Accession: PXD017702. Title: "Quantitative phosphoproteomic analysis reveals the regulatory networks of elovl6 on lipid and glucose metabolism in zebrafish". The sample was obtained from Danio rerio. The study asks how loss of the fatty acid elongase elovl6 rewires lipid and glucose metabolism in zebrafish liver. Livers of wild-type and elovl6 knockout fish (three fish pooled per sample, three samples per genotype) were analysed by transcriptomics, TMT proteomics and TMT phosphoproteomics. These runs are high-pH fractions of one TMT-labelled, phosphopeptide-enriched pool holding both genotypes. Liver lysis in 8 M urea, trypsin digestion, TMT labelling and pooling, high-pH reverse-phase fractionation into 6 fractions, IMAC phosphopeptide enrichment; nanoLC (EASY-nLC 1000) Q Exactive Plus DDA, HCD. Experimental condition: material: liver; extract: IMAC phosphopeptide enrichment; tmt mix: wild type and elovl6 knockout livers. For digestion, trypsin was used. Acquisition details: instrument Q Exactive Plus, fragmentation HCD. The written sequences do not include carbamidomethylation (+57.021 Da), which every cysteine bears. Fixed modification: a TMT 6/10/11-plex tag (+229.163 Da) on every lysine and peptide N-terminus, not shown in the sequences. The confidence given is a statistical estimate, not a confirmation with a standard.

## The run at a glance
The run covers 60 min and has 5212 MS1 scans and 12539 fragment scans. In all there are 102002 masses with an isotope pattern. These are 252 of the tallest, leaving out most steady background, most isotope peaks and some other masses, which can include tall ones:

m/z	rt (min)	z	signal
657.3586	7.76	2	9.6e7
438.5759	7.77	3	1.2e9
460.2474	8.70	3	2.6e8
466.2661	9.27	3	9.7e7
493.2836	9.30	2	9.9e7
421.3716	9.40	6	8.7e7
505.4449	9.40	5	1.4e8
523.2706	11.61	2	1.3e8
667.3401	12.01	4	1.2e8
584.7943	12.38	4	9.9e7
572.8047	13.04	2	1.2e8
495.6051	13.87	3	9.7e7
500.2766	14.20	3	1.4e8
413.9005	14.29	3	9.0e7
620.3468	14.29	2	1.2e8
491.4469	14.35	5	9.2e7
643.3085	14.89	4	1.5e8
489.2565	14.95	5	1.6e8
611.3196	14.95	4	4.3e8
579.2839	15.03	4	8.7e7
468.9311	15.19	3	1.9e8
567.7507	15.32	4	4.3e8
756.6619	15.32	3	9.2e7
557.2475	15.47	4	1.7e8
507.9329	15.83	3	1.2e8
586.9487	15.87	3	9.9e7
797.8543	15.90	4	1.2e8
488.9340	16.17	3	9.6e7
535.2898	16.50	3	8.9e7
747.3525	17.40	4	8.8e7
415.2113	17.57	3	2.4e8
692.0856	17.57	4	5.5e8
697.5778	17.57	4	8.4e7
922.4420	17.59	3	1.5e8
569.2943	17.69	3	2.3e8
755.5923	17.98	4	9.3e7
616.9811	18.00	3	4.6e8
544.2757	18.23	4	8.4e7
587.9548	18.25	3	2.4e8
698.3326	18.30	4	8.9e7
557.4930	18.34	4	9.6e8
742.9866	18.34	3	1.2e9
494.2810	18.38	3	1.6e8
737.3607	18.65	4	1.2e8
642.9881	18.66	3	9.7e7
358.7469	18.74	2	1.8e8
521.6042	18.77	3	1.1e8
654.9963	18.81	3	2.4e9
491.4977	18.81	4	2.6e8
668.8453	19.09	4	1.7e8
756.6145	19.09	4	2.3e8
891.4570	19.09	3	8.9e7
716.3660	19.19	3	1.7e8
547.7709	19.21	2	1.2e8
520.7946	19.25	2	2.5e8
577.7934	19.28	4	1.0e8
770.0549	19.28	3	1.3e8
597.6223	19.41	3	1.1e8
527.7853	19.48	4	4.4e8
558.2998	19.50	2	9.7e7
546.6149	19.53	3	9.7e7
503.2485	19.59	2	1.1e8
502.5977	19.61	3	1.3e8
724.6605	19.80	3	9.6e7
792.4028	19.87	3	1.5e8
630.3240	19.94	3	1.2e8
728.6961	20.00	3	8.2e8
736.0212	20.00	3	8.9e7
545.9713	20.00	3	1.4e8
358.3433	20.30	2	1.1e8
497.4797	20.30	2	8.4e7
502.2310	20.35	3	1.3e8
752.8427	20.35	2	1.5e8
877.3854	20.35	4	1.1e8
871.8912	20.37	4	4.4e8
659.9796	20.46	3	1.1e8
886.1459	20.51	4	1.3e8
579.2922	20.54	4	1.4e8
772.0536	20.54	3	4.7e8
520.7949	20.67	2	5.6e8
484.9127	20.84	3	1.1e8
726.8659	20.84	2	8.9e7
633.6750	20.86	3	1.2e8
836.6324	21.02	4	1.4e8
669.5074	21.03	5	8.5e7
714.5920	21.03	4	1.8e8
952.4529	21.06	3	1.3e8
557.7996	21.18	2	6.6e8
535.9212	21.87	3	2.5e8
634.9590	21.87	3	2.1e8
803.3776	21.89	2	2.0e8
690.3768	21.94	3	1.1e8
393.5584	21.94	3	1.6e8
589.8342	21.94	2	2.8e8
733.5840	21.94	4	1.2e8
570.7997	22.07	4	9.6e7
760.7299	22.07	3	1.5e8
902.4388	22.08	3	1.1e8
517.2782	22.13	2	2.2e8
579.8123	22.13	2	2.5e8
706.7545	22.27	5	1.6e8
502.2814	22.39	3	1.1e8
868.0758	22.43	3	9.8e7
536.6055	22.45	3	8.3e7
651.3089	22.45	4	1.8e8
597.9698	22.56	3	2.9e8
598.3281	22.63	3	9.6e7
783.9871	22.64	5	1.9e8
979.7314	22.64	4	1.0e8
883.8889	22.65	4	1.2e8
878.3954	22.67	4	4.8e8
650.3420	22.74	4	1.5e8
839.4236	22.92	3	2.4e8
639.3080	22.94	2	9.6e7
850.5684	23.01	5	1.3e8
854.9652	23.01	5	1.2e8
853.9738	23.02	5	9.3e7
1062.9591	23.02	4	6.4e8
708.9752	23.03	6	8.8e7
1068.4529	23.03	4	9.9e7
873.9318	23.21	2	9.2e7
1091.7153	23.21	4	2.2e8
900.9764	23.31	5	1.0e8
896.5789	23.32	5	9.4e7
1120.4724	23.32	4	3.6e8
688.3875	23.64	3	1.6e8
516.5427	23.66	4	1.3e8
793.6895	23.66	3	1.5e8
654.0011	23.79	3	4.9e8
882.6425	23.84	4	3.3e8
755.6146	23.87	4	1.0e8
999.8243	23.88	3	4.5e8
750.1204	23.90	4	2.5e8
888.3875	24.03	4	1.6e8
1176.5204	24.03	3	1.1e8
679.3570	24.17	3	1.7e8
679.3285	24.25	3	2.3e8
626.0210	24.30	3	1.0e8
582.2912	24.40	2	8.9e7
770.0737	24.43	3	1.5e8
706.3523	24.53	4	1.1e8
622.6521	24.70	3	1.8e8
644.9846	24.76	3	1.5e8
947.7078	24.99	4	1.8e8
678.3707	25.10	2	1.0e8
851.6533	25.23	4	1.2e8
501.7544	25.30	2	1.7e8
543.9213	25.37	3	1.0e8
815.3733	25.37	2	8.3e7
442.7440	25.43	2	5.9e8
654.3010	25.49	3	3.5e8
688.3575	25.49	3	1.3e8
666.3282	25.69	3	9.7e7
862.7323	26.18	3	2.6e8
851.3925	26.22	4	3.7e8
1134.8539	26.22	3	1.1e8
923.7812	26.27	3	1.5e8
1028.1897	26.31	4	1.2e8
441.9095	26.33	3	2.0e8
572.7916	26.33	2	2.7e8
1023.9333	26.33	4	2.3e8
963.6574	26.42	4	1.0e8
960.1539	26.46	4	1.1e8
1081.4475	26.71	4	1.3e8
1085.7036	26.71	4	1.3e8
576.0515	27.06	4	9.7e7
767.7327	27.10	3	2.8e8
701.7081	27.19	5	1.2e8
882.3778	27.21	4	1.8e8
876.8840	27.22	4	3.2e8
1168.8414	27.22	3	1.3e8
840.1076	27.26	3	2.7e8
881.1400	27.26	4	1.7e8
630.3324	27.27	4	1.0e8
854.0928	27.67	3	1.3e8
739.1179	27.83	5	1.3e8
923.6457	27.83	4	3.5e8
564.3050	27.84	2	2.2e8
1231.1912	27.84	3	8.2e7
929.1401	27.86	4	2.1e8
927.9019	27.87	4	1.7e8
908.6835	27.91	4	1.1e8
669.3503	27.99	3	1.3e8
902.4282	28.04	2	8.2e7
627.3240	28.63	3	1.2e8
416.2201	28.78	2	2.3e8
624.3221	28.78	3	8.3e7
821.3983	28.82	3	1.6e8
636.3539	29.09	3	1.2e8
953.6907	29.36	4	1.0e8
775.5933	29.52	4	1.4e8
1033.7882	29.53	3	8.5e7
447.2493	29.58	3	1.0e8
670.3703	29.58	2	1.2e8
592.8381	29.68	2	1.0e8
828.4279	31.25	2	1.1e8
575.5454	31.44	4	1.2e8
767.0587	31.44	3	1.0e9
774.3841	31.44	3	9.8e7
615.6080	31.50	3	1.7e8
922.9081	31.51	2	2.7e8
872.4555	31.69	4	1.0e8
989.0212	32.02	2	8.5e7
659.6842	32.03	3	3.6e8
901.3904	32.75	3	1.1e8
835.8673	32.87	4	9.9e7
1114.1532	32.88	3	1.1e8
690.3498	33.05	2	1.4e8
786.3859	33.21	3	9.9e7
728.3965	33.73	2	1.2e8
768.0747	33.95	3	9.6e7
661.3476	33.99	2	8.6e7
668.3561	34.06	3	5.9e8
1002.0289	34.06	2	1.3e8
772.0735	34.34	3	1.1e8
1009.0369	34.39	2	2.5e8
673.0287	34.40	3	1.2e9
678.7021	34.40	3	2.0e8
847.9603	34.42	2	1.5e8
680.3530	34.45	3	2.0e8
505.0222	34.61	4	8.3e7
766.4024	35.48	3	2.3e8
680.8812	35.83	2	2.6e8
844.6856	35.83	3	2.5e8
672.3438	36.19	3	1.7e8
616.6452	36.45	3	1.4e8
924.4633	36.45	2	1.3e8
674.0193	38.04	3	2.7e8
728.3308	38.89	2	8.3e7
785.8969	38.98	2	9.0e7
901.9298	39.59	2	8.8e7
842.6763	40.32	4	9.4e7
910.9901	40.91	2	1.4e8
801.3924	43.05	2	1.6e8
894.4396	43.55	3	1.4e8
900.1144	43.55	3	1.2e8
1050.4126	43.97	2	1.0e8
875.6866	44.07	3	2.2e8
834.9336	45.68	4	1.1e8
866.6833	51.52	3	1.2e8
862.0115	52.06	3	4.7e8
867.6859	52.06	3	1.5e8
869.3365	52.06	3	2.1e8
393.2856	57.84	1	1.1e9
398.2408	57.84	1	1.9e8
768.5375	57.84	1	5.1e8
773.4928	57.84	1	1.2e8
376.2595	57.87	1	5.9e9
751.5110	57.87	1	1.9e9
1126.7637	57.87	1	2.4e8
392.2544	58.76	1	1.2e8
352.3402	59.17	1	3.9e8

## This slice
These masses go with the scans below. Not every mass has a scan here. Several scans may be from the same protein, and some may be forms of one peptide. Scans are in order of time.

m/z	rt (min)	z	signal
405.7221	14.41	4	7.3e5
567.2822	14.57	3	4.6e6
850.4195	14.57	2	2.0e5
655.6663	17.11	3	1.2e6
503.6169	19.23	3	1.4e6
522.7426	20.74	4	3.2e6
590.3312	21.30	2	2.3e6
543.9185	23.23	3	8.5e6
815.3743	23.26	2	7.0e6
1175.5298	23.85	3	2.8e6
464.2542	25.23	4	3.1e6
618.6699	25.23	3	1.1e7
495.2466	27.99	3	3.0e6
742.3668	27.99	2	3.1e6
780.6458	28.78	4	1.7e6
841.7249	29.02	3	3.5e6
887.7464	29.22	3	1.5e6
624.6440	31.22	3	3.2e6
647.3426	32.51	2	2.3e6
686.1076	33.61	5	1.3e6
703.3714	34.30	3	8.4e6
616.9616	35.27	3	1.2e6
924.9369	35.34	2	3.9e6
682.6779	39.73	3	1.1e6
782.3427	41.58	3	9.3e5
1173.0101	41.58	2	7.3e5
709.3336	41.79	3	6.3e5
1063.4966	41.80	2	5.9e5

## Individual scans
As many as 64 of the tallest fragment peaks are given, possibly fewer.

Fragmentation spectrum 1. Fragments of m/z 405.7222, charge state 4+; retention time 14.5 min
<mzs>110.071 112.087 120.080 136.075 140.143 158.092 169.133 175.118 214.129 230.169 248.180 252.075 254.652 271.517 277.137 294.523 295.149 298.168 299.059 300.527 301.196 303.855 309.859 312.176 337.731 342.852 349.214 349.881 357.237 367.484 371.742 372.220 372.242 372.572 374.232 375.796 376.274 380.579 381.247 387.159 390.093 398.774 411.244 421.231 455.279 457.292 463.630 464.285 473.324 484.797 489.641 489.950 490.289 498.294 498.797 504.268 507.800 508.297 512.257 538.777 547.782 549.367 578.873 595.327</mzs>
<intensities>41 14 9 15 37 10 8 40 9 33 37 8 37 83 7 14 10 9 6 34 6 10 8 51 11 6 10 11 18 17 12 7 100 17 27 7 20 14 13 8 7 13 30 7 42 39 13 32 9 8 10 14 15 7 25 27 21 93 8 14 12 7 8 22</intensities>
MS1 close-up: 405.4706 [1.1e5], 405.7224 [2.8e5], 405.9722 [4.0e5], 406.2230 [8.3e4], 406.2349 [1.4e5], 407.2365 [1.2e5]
Sequence: SKS[Phospho]PSSPVHR (70%); SKSPS[Phospho]SPVHR (20%)
These differ only in where the modification sits.
Fragment matches (top candidate):
b3-H3PO4++	372.242
y4	508.297
y2	312.176
immonium H	110.071
y1	175.118
y4++	254.652
tag ion	230.169
b5-H3PO4++	464.285
y3	411.244
b5-H2O++	504.268
y5	595.327
b6-H3PO4++	507.800
y4-H2O	490.289
immonium R-NH3	112.087
b6-H2O++	547.782
b2++	337.731
y2-NH3	295.149
y1-NH3	158.092
y5++	298.168
b3++	421.231

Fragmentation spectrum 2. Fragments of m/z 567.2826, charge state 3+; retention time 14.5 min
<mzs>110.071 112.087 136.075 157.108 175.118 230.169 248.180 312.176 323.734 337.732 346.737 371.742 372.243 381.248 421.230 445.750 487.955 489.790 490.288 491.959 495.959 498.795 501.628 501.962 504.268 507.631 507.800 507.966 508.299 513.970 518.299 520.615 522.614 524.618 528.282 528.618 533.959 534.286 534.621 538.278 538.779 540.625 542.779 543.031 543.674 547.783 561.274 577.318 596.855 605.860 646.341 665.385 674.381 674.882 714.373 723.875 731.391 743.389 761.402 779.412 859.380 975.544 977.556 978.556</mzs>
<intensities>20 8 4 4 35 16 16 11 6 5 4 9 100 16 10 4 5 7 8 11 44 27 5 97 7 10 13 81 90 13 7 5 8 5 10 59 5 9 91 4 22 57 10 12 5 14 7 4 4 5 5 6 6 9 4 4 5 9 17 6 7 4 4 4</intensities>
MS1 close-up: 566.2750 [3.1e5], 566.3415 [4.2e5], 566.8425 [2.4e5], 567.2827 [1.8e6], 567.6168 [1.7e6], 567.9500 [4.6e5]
Sequence: SKS[Phospho]PSS[Phospho]PVHR (90%)
Fragment matches:
b3-H3PO4++	372.243
precursor-H3PO4+++	534.621
y4	508.299
y1	175.118
immonium H	110.071
y7-H3PO4	761.402
tag ion	230.169
b6-H3PO4++	547.783
y2	312.176
b3++	421.230
immonium R-NH3	112.087
y4-H2O	490.288
y7	859.380
b5-H2O++	504.268
precursor-H2O+++	561.274
b2++	337.732
y1-H2O	157.108
b9-H3PO4++	714.373
y5-H3PO4	577.318

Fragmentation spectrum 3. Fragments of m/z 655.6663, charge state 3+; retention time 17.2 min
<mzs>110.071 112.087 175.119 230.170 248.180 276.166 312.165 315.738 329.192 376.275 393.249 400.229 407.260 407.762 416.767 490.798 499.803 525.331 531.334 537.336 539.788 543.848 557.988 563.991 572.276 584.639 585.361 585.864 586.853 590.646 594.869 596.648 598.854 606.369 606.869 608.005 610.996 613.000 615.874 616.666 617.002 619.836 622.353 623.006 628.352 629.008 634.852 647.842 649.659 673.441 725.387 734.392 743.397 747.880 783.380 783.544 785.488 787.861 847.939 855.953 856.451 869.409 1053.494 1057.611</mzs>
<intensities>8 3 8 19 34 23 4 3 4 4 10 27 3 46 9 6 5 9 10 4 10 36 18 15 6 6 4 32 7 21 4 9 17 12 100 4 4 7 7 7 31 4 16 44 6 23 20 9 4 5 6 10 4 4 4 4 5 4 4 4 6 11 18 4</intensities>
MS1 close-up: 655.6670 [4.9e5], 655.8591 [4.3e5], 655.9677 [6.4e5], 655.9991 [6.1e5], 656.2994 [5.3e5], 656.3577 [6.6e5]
Sequence: AKSS[Phospho]PSPAEGDAPGR (80%); AKS[Phospho]SPSPAEGDAPGR (5%)
These differ only in where the modification sits.
Fragment matches (top candidate):
b4-H3PO4++	407.762
precursor-H3PO4+++	623.006
y4	400.229
tag ion	230.170
y11	1053.494
y9	869.409
b11-H3PO4++	734.392
b6-H2O++	539.788
y1	175.119
y6	572.276
b6-H3PO4++	499.803
y3-NH3	312.165
precursor-H2O+++	649.659
y3	329.192
b11++	783.380
immonium R-NH3	112.087

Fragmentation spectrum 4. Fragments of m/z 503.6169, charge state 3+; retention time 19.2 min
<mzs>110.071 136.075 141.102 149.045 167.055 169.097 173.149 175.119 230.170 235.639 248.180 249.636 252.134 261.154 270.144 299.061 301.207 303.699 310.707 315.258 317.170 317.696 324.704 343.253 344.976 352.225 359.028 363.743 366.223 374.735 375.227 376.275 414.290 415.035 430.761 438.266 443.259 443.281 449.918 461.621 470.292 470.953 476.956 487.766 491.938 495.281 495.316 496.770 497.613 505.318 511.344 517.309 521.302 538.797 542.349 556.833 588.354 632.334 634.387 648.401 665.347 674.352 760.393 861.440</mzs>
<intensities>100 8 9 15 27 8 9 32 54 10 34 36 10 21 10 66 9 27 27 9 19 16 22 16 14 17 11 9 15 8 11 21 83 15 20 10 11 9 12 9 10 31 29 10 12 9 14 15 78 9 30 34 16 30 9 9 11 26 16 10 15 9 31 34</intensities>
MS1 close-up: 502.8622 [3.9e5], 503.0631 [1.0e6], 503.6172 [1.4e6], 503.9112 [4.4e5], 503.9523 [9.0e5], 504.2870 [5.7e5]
Sequence: IAPHTQDLQTR (99%)
Fragment matches:
immonium H	110.071
b2	414.290
precursor-H2O+++	497.613
tag ion	230.170
y4	517.309
y7	861.440
y1	175.119
y6	760.393
b3	511.344
y5	632.334
b4++	324.704
b1	343.253
b5-H2O++	366.223
b7++	496.770
b5++	375.227
b7-H2O++	487.766
b4	648.401
a1	315.258
internal-AP-CO	141.102
internal-AP	169.097

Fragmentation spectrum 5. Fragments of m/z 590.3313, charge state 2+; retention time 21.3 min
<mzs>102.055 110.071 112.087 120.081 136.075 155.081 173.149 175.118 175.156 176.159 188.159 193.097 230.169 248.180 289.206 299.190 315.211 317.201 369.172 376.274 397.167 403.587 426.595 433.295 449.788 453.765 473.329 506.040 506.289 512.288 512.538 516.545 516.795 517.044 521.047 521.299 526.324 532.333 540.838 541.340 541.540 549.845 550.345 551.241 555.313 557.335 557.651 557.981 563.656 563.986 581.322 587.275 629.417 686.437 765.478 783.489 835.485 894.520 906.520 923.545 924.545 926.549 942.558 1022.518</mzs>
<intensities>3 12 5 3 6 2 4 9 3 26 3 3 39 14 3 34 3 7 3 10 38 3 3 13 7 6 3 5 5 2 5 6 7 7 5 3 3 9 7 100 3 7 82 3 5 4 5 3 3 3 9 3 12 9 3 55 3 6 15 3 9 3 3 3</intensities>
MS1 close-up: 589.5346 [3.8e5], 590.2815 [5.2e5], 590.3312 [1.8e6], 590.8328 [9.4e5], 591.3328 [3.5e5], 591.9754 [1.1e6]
Sequence: S[Phospho]PGPVGK (45%)
Fragment matches:
precursor-H3PO4++	541.340
y6	783.489
tag ion	230.169
b1	397.167
y2	433.295
y4	629.417
y1	376.274
y5	686.437
precursor-H2O++	581.322
b3	551.241
y4++	315.211
a1	369.172

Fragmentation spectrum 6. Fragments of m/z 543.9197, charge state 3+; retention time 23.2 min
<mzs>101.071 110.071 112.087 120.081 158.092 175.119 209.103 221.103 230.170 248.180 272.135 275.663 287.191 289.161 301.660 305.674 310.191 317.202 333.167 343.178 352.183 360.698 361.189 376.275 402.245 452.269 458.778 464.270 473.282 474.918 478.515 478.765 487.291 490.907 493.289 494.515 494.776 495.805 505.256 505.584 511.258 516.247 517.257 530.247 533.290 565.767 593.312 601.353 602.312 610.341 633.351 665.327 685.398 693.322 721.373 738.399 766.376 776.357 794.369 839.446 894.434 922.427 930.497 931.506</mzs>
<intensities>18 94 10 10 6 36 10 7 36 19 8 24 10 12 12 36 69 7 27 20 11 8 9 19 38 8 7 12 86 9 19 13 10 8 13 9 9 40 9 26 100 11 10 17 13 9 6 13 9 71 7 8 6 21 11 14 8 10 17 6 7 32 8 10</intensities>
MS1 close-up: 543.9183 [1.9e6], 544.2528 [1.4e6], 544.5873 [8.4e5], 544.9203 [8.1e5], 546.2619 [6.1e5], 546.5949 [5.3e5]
Sequence: SFS[Phospho]CTQHALNR (98%)
Fragment matches:
precursor-H3PO4+++	511.258
immonium H	110.071
y4	473.282
y5	610.341
y3	402.245
y5++	305.674
y1	175.119
tag ion	230.170
b6-H3PO4	922.427
b4-H3PO4	693.322
immonium Q	101.071
b7-H3PO4++	530.247
b5-H3PO4	794.369
y6	738.399
b3-H3PO4	533.290
y2	289.161
b2	464.270
y6-NH3	721.373
immonium R-NH3	112.087
internal-HA	209.103
immonium F	120.081
b8-H3PO4++	565.767
y6-NH3++	361.189
y2-NH3	272.135
b1	317.202
y1-NH3	158.092
y7	839.446
y5-NH3	593.312

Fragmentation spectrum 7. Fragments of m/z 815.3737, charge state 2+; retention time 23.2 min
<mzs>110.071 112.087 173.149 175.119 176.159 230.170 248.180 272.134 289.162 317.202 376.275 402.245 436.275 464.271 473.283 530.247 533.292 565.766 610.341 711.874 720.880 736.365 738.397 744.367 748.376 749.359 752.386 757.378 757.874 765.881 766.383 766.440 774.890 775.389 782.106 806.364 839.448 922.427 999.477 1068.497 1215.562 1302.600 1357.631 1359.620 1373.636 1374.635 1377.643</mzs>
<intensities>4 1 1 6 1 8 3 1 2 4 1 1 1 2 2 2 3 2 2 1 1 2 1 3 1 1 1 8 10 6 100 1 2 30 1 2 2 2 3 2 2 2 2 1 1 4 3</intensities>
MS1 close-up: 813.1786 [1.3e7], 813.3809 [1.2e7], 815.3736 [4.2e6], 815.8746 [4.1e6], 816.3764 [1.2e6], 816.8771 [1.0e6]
The same neutral mass as scan 6, in a different charge state and at about the same time. Shared peaks include that scan's b2, y1, y2, y3, y4, y5, y6 and y7.
Sequence: SFS[Phospho]CTQHALNR (99%)
Fragment matches:
precursor-H3PO4++	766.383
tag ion	230.170
y1	175.119
b1	317.202
immonium H	110.071
b3-H3PO4	533.292
y8	999.477
y5	610.341
b7-H3PO4++	530.247
y9-H3PO4	1068.497
y10-H3PO4	1215.562
precursor-H2O++	806.364
y4	473.283
b8-H3PO4++	565.766
b2	464.271
b6-H3PO4	922.427
y7	839.448
y2	289.162
y3	402.245
immonium R-NH3	112.087
y6	738.397
a2	436.275
y2-NH3	272.134

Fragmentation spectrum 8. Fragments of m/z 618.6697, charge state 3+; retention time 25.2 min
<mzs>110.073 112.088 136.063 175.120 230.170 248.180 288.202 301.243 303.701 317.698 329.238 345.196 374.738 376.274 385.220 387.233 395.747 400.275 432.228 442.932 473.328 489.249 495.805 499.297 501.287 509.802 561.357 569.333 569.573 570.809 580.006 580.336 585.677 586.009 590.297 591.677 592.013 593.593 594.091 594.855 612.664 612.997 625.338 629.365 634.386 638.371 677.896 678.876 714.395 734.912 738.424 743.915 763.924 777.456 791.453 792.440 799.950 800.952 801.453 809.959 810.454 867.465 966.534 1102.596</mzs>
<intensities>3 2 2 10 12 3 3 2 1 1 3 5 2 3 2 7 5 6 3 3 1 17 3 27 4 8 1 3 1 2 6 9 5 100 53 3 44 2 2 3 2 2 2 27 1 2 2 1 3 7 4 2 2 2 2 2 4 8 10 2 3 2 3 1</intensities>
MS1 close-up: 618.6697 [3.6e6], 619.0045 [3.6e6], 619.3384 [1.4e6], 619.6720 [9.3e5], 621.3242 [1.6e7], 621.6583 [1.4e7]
Sequence: VAPHRVEIGS[Phospho]PNLR (99%)
Fragment matches:
precursor-H3PO4+++	586.009
y4	499.297
b10-H3PO4++	629.365
tag ion	230.170
y1	175.120
b7++	509.802
b12-H3PO4++	734.912
b5-NH3++	387.233
b2	400.275
b5++	395.747
b7-NH3++	501.287
y7-H3PO4	738.424
y2	288.202
y13-H3PO4++	714.395
b1	329.238
b9++	594.855
immonium H	110.073
y9-H3PO4	966.534
y6-H3PO4	625.338
y8-H3PO4	867.465
precursor-NH3+++	612.997
a1	301.243
b13-H3PO4++	791.453
precursor-H2O+++	612.664
b11-H3PO4++	677.896
y3-NH3	385.220
b4	634.386
y12-H3PO4++	678.876
b4++	317.698

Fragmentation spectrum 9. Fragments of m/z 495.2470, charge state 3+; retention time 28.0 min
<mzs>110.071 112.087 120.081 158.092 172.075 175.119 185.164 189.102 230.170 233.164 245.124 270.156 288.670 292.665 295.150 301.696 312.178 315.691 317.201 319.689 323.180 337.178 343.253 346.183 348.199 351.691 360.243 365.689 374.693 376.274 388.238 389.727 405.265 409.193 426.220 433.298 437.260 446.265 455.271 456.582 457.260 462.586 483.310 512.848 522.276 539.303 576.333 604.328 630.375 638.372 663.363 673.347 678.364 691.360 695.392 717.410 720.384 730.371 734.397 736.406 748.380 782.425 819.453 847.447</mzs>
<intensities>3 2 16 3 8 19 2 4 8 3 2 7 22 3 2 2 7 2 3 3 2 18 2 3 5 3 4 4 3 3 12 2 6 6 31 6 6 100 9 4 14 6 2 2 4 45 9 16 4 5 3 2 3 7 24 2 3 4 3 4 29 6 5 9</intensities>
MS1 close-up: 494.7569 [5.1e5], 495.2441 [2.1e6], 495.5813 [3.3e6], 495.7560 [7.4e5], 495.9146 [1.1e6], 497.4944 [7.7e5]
Sequence: SAS[Phospho]FSGVINHR (99%)
Fragment matches:
y4	539.303
y3	426.220
b6-H3PO4	748.380
y6	695.392
y1	175.119
immonium F	120.081
b4-H3PO4	604.328
b3-H3PO4	457.260
b2	388.238
b7-H3PO4	847.447
tag ion	230.170
y4++	270.156
y2	312.178
b5-H3PO4	691.360
y7	782.425
precursor-H3PO4+++	462.586
y3-NH3	409.193
y5	638.372
y6++	348.199
a2	360.243
y4-NH3	522.276
b1	317.201
y5++	319.689
y1-NH3	158.092
immonium H	110.071
y6-NH3	678.364
y2-NH3	295.150
immonium R-NH3	112.087

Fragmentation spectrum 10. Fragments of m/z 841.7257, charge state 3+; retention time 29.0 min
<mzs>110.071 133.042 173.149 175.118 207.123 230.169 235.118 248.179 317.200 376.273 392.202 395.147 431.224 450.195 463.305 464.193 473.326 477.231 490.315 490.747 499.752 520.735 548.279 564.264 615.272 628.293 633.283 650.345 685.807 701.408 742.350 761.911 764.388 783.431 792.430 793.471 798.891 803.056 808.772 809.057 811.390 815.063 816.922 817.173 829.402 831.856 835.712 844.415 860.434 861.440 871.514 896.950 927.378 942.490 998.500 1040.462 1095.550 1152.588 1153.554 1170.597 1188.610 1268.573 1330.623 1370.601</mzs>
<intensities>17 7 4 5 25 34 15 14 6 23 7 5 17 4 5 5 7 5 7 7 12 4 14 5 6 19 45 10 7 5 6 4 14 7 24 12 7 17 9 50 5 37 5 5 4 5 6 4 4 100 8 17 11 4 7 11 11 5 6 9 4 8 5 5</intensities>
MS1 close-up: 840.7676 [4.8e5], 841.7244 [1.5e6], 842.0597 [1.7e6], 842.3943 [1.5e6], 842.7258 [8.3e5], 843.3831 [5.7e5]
Sequence: SCSS[Phospho]PVLIDCPHPNCNK (98%)
Fragment matches:
y5	861.440
precursor-H3PO4+++	809.057
b4-H3PO4	633.283
tag ion	230.169
internal-PH-CO	207.123
y1	376.273
y8++	628.293
y13++	896.950
y5++	431.224
immonium H	110.071
internal-PH	235.118
y7++	548.279
y4	764.388
y6++	499.752
y7	1095.550
b7	1040.462
b6	927.378
y3	650.345
b9-H3PO4	1170.597
b9	1268.573
y9++	685.807
y11++	798.891
y2	490.315
immonium C(cam)	133.042
y6	998.500
precursor-H2O+++	835.712
b1	317.200
b8	1153.554
y10++	742.350
b12++	831.856
y9	1370.601
internal-CPH	395.147
b3	564.264
b10-H3PO4	1330.623
b2	477.231
b6-H3PO4	829.402
b7-H3PO4	942.490
y5-NH3	844.415

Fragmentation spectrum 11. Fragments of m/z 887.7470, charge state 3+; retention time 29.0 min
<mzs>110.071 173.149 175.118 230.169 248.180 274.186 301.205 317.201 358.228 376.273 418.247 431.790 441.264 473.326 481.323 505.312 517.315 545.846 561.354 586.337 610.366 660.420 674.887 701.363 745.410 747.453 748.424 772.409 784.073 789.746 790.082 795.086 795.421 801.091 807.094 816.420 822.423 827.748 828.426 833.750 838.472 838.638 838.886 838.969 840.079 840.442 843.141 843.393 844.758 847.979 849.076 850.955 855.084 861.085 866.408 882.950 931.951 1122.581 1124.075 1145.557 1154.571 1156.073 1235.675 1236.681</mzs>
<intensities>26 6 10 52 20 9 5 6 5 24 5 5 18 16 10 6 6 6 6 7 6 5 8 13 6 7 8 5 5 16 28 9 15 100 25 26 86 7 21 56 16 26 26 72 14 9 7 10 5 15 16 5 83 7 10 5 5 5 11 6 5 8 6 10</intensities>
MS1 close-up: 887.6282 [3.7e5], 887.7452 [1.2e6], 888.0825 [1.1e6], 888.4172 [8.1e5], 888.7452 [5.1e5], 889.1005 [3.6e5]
Sequence: STVS[Phospho]DAEM[Oxidation]S[Phospho]EEEVKEK (99%)
Fragment matches:
precursor-H3PO4+++	855.084
tag ion	230.169
y1	376.273
b5-H3PO4	701.363
y4++	481.323
precursor-CH4SO+++	866.408
y7++	674.887
b4-H3PO4	586.337
b1	317.201
y6++	610.366
y5++	545.846
y2	505.312
b3	517.315
y11-H3PO4++	882.950
b2	418.247
y3++	431.790

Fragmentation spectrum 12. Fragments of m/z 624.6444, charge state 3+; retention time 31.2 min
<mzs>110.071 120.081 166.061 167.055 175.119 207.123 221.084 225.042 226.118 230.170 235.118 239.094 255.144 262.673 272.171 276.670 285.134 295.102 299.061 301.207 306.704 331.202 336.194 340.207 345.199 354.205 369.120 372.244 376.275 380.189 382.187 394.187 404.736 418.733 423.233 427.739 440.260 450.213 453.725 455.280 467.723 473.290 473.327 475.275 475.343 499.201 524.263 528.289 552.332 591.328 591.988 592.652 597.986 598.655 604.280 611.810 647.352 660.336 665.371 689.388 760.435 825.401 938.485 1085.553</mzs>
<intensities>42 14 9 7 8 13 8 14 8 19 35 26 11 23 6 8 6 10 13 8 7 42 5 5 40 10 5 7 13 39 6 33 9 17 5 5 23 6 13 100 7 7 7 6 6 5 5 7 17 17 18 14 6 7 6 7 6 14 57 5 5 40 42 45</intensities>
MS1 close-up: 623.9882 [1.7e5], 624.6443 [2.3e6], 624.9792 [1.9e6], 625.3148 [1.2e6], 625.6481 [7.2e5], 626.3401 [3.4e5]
Sequence: AAT[Phospho]PHFLCPQPAPR (99%)
Fragment matches:
b3-H3PO4	455.280
y6	665.371
y9	1085.553
y8	938.485
immonium H	110.071
b5-H3PO4++	345.199
y7	825.401
internal-PH	235.118
b5++	394.187
y4	440.260
tag ion	230.170
precursor-H3PO4+++	591.988
b6-H3PO4++	418.733
b4-H3PO4	552.332
immonium F	120.081
y11++	660.336
internal-PH-CO	207.123
y2-NH3	255.144
y1	175.119
internal-PQ	226.118
b1	301.207
b6++	467.723
y10++	611.810
b2	372.244
y2	272.171
internal-PHF	382.187
b7-H3PO4++	475.275
internal-HF	285.134
b8++	604.280
b7++	524.263
b5-H3PO4	689.388
y4-NH3	423.233

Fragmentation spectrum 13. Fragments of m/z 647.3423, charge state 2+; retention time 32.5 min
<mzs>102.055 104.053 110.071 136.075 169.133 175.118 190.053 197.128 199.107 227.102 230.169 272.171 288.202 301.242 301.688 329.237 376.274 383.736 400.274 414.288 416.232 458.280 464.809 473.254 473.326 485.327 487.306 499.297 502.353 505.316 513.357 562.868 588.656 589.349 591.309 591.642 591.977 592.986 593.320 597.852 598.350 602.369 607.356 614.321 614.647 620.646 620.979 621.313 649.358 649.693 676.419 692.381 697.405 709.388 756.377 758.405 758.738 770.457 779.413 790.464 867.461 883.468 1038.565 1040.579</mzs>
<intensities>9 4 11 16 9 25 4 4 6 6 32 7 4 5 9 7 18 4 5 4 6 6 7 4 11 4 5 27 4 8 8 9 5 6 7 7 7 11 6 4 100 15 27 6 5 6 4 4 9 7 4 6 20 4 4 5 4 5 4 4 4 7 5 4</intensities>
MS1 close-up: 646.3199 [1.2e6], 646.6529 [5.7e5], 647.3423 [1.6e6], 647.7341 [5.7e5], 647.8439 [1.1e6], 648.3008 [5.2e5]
Relative to scan 8, the neutral mass is about 560.32 Da lighter. Recurring here: scan 8's b1, y1, y2 and y4.
Sequence: VEIGS[Phospho]PNLR (99%)
Fragment matches:
precursor-H3PO4++	598.350
tag ion	230.169
y4	499.297
y1	175.118
b5-H3PO4	697.405
immonium E	102.055
b1	329.237
b2	458.280
a1	301.242
y2	288.202
y8-H3PO4	867.461

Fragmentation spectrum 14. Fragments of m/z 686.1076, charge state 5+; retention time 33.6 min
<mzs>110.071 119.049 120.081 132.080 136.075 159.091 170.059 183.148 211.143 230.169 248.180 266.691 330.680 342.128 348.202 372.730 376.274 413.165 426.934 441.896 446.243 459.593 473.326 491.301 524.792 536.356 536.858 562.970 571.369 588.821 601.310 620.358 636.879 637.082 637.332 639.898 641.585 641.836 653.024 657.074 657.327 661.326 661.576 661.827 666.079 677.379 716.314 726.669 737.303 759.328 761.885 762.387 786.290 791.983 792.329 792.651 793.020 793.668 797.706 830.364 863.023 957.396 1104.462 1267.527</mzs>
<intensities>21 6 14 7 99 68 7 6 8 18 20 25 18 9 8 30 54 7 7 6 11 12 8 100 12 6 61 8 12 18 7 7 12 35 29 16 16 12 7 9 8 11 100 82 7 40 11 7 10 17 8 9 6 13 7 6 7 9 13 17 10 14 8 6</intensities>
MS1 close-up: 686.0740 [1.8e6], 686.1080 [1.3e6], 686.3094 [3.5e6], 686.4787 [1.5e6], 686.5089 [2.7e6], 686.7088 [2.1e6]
Sequence: not identified

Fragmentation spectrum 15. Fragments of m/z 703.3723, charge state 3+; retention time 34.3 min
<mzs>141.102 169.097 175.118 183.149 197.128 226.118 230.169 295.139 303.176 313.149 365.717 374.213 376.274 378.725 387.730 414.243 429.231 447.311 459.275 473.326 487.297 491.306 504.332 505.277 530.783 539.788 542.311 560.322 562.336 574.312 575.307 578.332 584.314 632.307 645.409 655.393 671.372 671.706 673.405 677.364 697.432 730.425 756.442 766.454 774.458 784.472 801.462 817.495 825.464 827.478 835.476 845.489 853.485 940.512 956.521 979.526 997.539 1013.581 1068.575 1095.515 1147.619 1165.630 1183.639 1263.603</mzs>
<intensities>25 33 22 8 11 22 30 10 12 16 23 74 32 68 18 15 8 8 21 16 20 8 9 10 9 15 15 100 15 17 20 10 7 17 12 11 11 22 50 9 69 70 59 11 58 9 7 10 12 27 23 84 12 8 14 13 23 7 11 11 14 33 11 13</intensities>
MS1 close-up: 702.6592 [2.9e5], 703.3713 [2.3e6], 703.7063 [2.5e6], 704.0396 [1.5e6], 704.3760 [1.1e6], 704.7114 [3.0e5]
Sequence: AGTTITAPAGSSS[Phospho]PLIAQR (70%); AGTTITAPAGSS[Phospho]SPLIAQR (30%)
These differ only in where the modification sits.
Fragment matches (top candidate):
b4	560.322
b7	845.489
y3	374.213
y6	697.432
b6-H2O	756.442
b6	774.458
b5	673.405
y12-H3PO4	1165.630
internal-AP	169.097
tag ion	230.169
b7-H2O	827.478
internal-AP-CO	141.102
y10-H3PO4	997.539
internal-PAG	226.118
y1	175.118
b3	459.275
y4	487.297
y12++	632.307
internal-PAGS	313.149
b4-H2O	542.311
y12	1263.603
y8-H3PO4	853.485
y2	303.176
a5	645.409
b5-H2O	655.393
y7-H3PO4	766.454
y11-H3PO4	1068.575
y10	1095.515
a7	817.495
y9-H3PO4	940.512
b9	1013.581

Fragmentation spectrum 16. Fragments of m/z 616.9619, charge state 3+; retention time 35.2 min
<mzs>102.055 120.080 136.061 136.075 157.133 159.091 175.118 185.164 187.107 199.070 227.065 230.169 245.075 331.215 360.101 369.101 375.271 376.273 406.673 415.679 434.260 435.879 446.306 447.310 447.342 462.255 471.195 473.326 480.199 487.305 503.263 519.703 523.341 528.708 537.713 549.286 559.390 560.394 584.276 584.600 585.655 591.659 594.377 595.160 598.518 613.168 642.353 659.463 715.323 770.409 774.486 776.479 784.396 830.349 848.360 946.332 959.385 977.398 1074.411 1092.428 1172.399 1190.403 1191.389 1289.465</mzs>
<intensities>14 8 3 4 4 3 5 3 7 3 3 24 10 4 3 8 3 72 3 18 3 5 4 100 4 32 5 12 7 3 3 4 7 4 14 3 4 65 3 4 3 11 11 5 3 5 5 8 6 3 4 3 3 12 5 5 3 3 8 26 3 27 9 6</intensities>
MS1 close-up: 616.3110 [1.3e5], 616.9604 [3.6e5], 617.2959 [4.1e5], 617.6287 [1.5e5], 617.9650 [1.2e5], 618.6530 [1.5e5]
Sequence: TMSS[Phospho]DDEDVLAK (95%)
Fragment matches:
y2	447.310
y1	376.273
y3	560.394
b2	462.255
b8	1190.403
b8-H3PO4	1092.428
tag ion	230.169
immonium E	102.055
internal-DE	245.075
y4	659.463
b9	1289.465
b6	946.332
b6-H3PO4	848.360
y5	774.486
b1	331.215
internal-DDE	360.101
b3	549.286
a2	434.260
b7-H3PO4	977.398
internal-DE-H2O	227.065
b8-H2O	1172.399

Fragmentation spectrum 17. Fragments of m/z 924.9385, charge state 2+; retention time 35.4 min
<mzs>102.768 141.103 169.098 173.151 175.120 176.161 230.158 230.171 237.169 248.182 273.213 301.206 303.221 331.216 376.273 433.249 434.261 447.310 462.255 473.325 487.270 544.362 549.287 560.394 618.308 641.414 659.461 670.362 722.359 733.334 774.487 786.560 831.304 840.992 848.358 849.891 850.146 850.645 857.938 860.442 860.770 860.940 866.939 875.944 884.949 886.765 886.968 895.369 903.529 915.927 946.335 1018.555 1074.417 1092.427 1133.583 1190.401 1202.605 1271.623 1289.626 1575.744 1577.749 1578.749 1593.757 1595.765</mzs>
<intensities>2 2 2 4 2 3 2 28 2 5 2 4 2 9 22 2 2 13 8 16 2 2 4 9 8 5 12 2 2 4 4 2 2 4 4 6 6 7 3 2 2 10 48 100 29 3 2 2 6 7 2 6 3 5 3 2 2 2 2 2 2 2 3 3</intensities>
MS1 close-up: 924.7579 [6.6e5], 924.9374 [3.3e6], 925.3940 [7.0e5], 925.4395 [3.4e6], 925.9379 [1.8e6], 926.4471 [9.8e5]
Same neutral mass as scan 16, in a different charge state and at about the same time. Shared peaks include scan 16's b3, b6, b8, y1, y2, y3, y4 and y5.
Sequence: TMSS[Phospho]DDEDVLAK (98%)
Fragment matches:
precursor-H3PO4++	875.944
y1	376.273
y2	447.310
y4	659.461
b1	331.216
y3	560.394
b2	462.255
b4-H3PO4	618.308
precursor-H2O++	915.927
y6	903.529
y7	1018.555
b8-H3PO4	1092.427
b3	549.287
b5-H3PO4	733.334
b6-H3PO4	848.358
y5	774.487
y8	1133.583
y10-H3PO4	1289.626
a1	303.221
b8	1190.401
y9-H3PO4	1202.605
b5	831.304
a2	434.261
b6	946.335

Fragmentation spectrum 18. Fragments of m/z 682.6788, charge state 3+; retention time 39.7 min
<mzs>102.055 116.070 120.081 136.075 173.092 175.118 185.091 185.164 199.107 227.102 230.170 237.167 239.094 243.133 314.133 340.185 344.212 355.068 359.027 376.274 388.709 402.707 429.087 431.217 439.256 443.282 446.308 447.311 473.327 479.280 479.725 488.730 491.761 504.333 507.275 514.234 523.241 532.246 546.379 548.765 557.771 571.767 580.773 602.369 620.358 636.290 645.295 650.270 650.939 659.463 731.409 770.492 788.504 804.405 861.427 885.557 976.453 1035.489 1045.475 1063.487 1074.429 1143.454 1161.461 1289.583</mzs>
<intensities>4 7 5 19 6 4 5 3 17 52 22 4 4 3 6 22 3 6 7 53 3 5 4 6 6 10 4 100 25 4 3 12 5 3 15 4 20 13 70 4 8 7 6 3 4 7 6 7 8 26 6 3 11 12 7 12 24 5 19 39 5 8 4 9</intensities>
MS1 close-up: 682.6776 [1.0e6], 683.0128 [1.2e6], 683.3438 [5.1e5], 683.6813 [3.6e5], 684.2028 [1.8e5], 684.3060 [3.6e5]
Sequence: GGYLS[Phospho]DGDSPELVAK (99%)
Fragment matches:
y2	447.311
y3	546.379
y1	376.274
internal-PE	227.102
b9-H3PO4	1063.487
y4	659.463
b8-H3PO4	976.453
internal-PEL	340.185
tag ion	230.170
immonium Y	136.075
internal-PE-CO	199.107
b3	507.275
y6	885.557
b6-H3PO4	804.405
y5	788.504
y6++	443.282
b11-H3PO4	1289.583
b9-H2O	1143.454
b7-H3PO4	861.427
internal-SPE	314.133
internal-PELV	439.256
internal-SP	185.091
b8	1074.429
b4	620.358
b9	1161.461
immonium E	102.055
a3	479.280
internal-EL	243.133
b2	344.212
y5-H2O	770.492

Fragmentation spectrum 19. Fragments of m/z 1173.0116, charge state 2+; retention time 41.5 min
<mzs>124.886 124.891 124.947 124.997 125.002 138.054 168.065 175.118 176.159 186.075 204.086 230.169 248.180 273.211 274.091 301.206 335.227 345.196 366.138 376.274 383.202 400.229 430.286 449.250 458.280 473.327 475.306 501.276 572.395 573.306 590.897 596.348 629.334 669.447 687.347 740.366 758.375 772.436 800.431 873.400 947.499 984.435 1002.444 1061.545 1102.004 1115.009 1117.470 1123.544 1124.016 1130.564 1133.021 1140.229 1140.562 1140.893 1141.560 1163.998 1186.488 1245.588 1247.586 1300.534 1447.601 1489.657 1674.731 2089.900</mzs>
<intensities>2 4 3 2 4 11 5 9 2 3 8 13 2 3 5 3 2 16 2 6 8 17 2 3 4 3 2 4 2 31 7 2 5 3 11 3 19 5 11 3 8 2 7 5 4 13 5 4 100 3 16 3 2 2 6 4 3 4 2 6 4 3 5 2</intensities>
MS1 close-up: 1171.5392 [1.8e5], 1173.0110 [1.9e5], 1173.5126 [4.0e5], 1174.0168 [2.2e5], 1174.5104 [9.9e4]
Sequence: DLDNLFNS[Phospho]DEDEQTPGAR (99%)
Fragment matches:
precursor-H3PO4++	1124.016
b3	573.306
y7	758.375
y4	400.229
b1	345.196
tag ion	230.169
b5	800.431
b4	687.347
y1	175.118
b6	947.499
y4-NH3	383.202
y9	1002.444
y12-H3PO4	1300.534
y6	629.334
y10	1117.470
b7	1061.545
a5	772.436
y15-H3PO4	1674.731
b2	458.280
y5	501.276
b9-H3PO4	1245.588
y13-H3PO4	1447.601
precursor-H2O++	1163.998
y8	873.400
b8-H3PO4	1130.564
y11-H3PO4	1186.488
b11-H3PO4	1489.657
y7-H2O	740.366
a2	430.286
y9-H2O	984.435

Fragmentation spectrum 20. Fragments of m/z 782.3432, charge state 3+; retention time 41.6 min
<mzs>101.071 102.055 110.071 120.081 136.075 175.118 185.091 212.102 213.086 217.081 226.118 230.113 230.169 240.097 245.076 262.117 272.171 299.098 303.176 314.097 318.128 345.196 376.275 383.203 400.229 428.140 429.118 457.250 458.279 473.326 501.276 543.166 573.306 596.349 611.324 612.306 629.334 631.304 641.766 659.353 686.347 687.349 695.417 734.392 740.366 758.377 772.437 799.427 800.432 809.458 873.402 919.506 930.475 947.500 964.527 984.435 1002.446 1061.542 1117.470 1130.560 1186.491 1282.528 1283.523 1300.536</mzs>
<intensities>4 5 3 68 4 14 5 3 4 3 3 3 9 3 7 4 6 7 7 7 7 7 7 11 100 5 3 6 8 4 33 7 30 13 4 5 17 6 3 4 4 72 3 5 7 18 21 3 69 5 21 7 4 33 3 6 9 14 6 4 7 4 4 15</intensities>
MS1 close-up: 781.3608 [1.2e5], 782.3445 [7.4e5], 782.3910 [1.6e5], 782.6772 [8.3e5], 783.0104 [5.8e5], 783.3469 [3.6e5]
Same neutral mass as scan 19, in a different charge state and at about the same time. Recurring here: scan 19's y1, y4, y5, y6, y7, y8, y9 and y10.
Sequence: DLDNLFNS[Phospho]DEDEQTPGAR (99%)
Fragment matches:
y4	400.229
b4	687.349
b5	800.432
immonium F	120.081
y5	501.276
b6	947.500
b3	573.306
y8	873.402
a5	772.437
y7	758.377
y6	629.334
y12-H3PO4	1300.536
y1	175.118
b7	1061.542
y4-NH3	383.203
tag ion	230.169
y9	1002.446
b2	458.279
y3	303.176
y7-H2O	740.366
internal-DE	245.076
a6	919.506
b1	345.196
y11-H3PO4	1186.491
y10	1117.470
y9-H2O	984.435
y6-NH3	612.306
immonium E	102.055
internal-FN	262.117
immonium Q	101.071
y6-H2O	611.324
a4	659.353
b8-H3PO4	1130.560
b6-NH3	930.475
internal-QT	230.113
internal-PGA	226.118
internal-FNS[Phospho]	429.118
internal-DE-CO	217.081
internal-QT-H2O	212.102

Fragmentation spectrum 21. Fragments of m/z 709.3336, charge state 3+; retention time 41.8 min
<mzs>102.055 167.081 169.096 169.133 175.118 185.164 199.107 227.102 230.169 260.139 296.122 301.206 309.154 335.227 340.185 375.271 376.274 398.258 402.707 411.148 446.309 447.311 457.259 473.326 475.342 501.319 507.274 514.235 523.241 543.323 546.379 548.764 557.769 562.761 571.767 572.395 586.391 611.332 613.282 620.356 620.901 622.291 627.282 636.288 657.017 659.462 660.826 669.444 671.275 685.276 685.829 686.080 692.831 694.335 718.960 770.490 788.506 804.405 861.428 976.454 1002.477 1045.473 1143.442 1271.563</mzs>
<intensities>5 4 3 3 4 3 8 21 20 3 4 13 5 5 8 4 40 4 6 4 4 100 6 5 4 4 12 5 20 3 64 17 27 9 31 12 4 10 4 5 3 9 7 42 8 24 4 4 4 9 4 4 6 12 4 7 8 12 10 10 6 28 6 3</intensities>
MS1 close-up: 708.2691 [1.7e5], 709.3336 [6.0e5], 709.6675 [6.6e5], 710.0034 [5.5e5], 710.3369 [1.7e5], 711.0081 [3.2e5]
Compared with scan 18, this peptide measures about 79.96 Da heavier. Shared peaks include that scan's b3, b4, y1, y2, y3, y4 and y5.
Sequence: GGYLS[Phospho]DGDS[Phospho]PELVAK (99%)
Fragment matches:
y2	447.311
y3	546.379
y1	376.274
y4	659.462
tag ion	230.169
b6-H3PO4	804.405
b3	507.274
b7-H3PO4	861.428
b8-H3PO4	976.454
internal-PEL	340.185
y5	788.506
y5-H2O	770.490
b9-H3PO4	1143.442
b4	620.356
immonium E	102.055

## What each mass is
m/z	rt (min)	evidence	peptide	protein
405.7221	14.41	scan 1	SKS[Phospho]PSSPVHR (site uncertain)	llgl2
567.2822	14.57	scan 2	SKS[Phospho]PSS[Phospho]PVHR	llgl2
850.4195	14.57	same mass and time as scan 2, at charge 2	SKS[Phospho]PSS[Phospho]PVHR	llgl2
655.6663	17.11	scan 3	AKSS[Phospho]PSPAEGDAPGR (site uncertain)	msh6
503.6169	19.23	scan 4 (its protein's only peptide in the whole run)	IAPHTQDLQTR	apoa1a (rests on one peptide)
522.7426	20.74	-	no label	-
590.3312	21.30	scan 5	S[Phospho]PGPVGK (only a guess)	-
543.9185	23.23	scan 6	SFS[Phospho]CTQHALNR	notchl
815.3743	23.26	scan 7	SFS[Phospho]CTQHALNR	notchl
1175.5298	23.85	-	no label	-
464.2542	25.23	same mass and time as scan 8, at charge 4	VAPHRVEIGS[Phospho]PNLR	sh3pxd2a
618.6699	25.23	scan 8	VAPHRVEIGS[Phospho]PNLR	sh3pxd2a
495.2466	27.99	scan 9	SAS[Phospho]FSGVINHR	notchl
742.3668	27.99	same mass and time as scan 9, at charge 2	SAS[Phospho]FSGVINHR	notchl
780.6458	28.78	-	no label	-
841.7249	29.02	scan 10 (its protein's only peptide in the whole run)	SCSS[Phospho]PVLIDCPHPNCNK	znf609a (rests on one peptide)
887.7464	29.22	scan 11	STVS[Phospho]DAEM[Oxidation]S[Phospho]EEEVKEK	msh6
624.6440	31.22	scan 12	AAT[Phospho]PHFLCPQPAPR	notchl
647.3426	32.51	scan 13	VEIGS[Phospho]PNLR	sh3pxd2a
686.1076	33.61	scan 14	no label	-
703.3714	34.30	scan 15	AGTTITAPAGSSS[Phospho]PLIAQR (site uncertain)	sh3pxd2a
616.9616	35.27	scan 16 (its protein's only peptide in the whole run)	TMSS[Phospho]DDEDVLAK	ints10 (rests on one peptide)
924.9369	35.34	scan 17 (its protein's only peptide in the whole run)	TMSS[Phospho]DDEDVLAK	ints10 (rests on one peptide)
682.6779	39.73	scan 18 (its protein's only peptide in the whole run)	GGYLS[Phospho]DGDSPELVAK	syde2 (rests on one peptide)
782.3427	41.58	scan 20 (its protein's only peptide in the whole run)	DLDNLFNS[Phospho]DEDEQTPGAR	med13a (rests on one peptide)
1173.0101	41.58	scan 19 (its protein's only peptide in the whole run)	DLDNLFNS[Phospho]DEDEQTPGAR	med13a (rests on one peptide)
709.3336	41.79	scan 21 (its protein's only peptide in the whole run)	GGYLS[Phospho]DGDS[Phospho]PELVAK	syde2 (rests on one peptide)
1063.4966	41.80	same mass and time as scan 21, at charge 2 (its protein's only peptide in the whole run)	GGYLS[Phospho]DGDS[Phospho]PELVAK	syde2 (rests on one peptide)

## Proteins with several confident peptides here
- Scans 3 and 11: 2 peptides of DNA mismatch repair protein (msh6, Q803S7). These scans cover residues 21-35 and 210-225 of its 1369 residues.
- Scans 6, 7, 9 and 12: 3 peptides of Neurogenic locus notch homolog protein 1 (notchl, X1WEZ2). These scans cover residues 596-606, 677-690 and 693-703 of its 784 residues.
- Scans 8, 13 and 15: 3 peptides of SH3 and PX domain-containing protein 2A (sh3pxd2a, Q1LYG0). These scans cover residues 409-422 and 1018-1036 of its 1119 residues.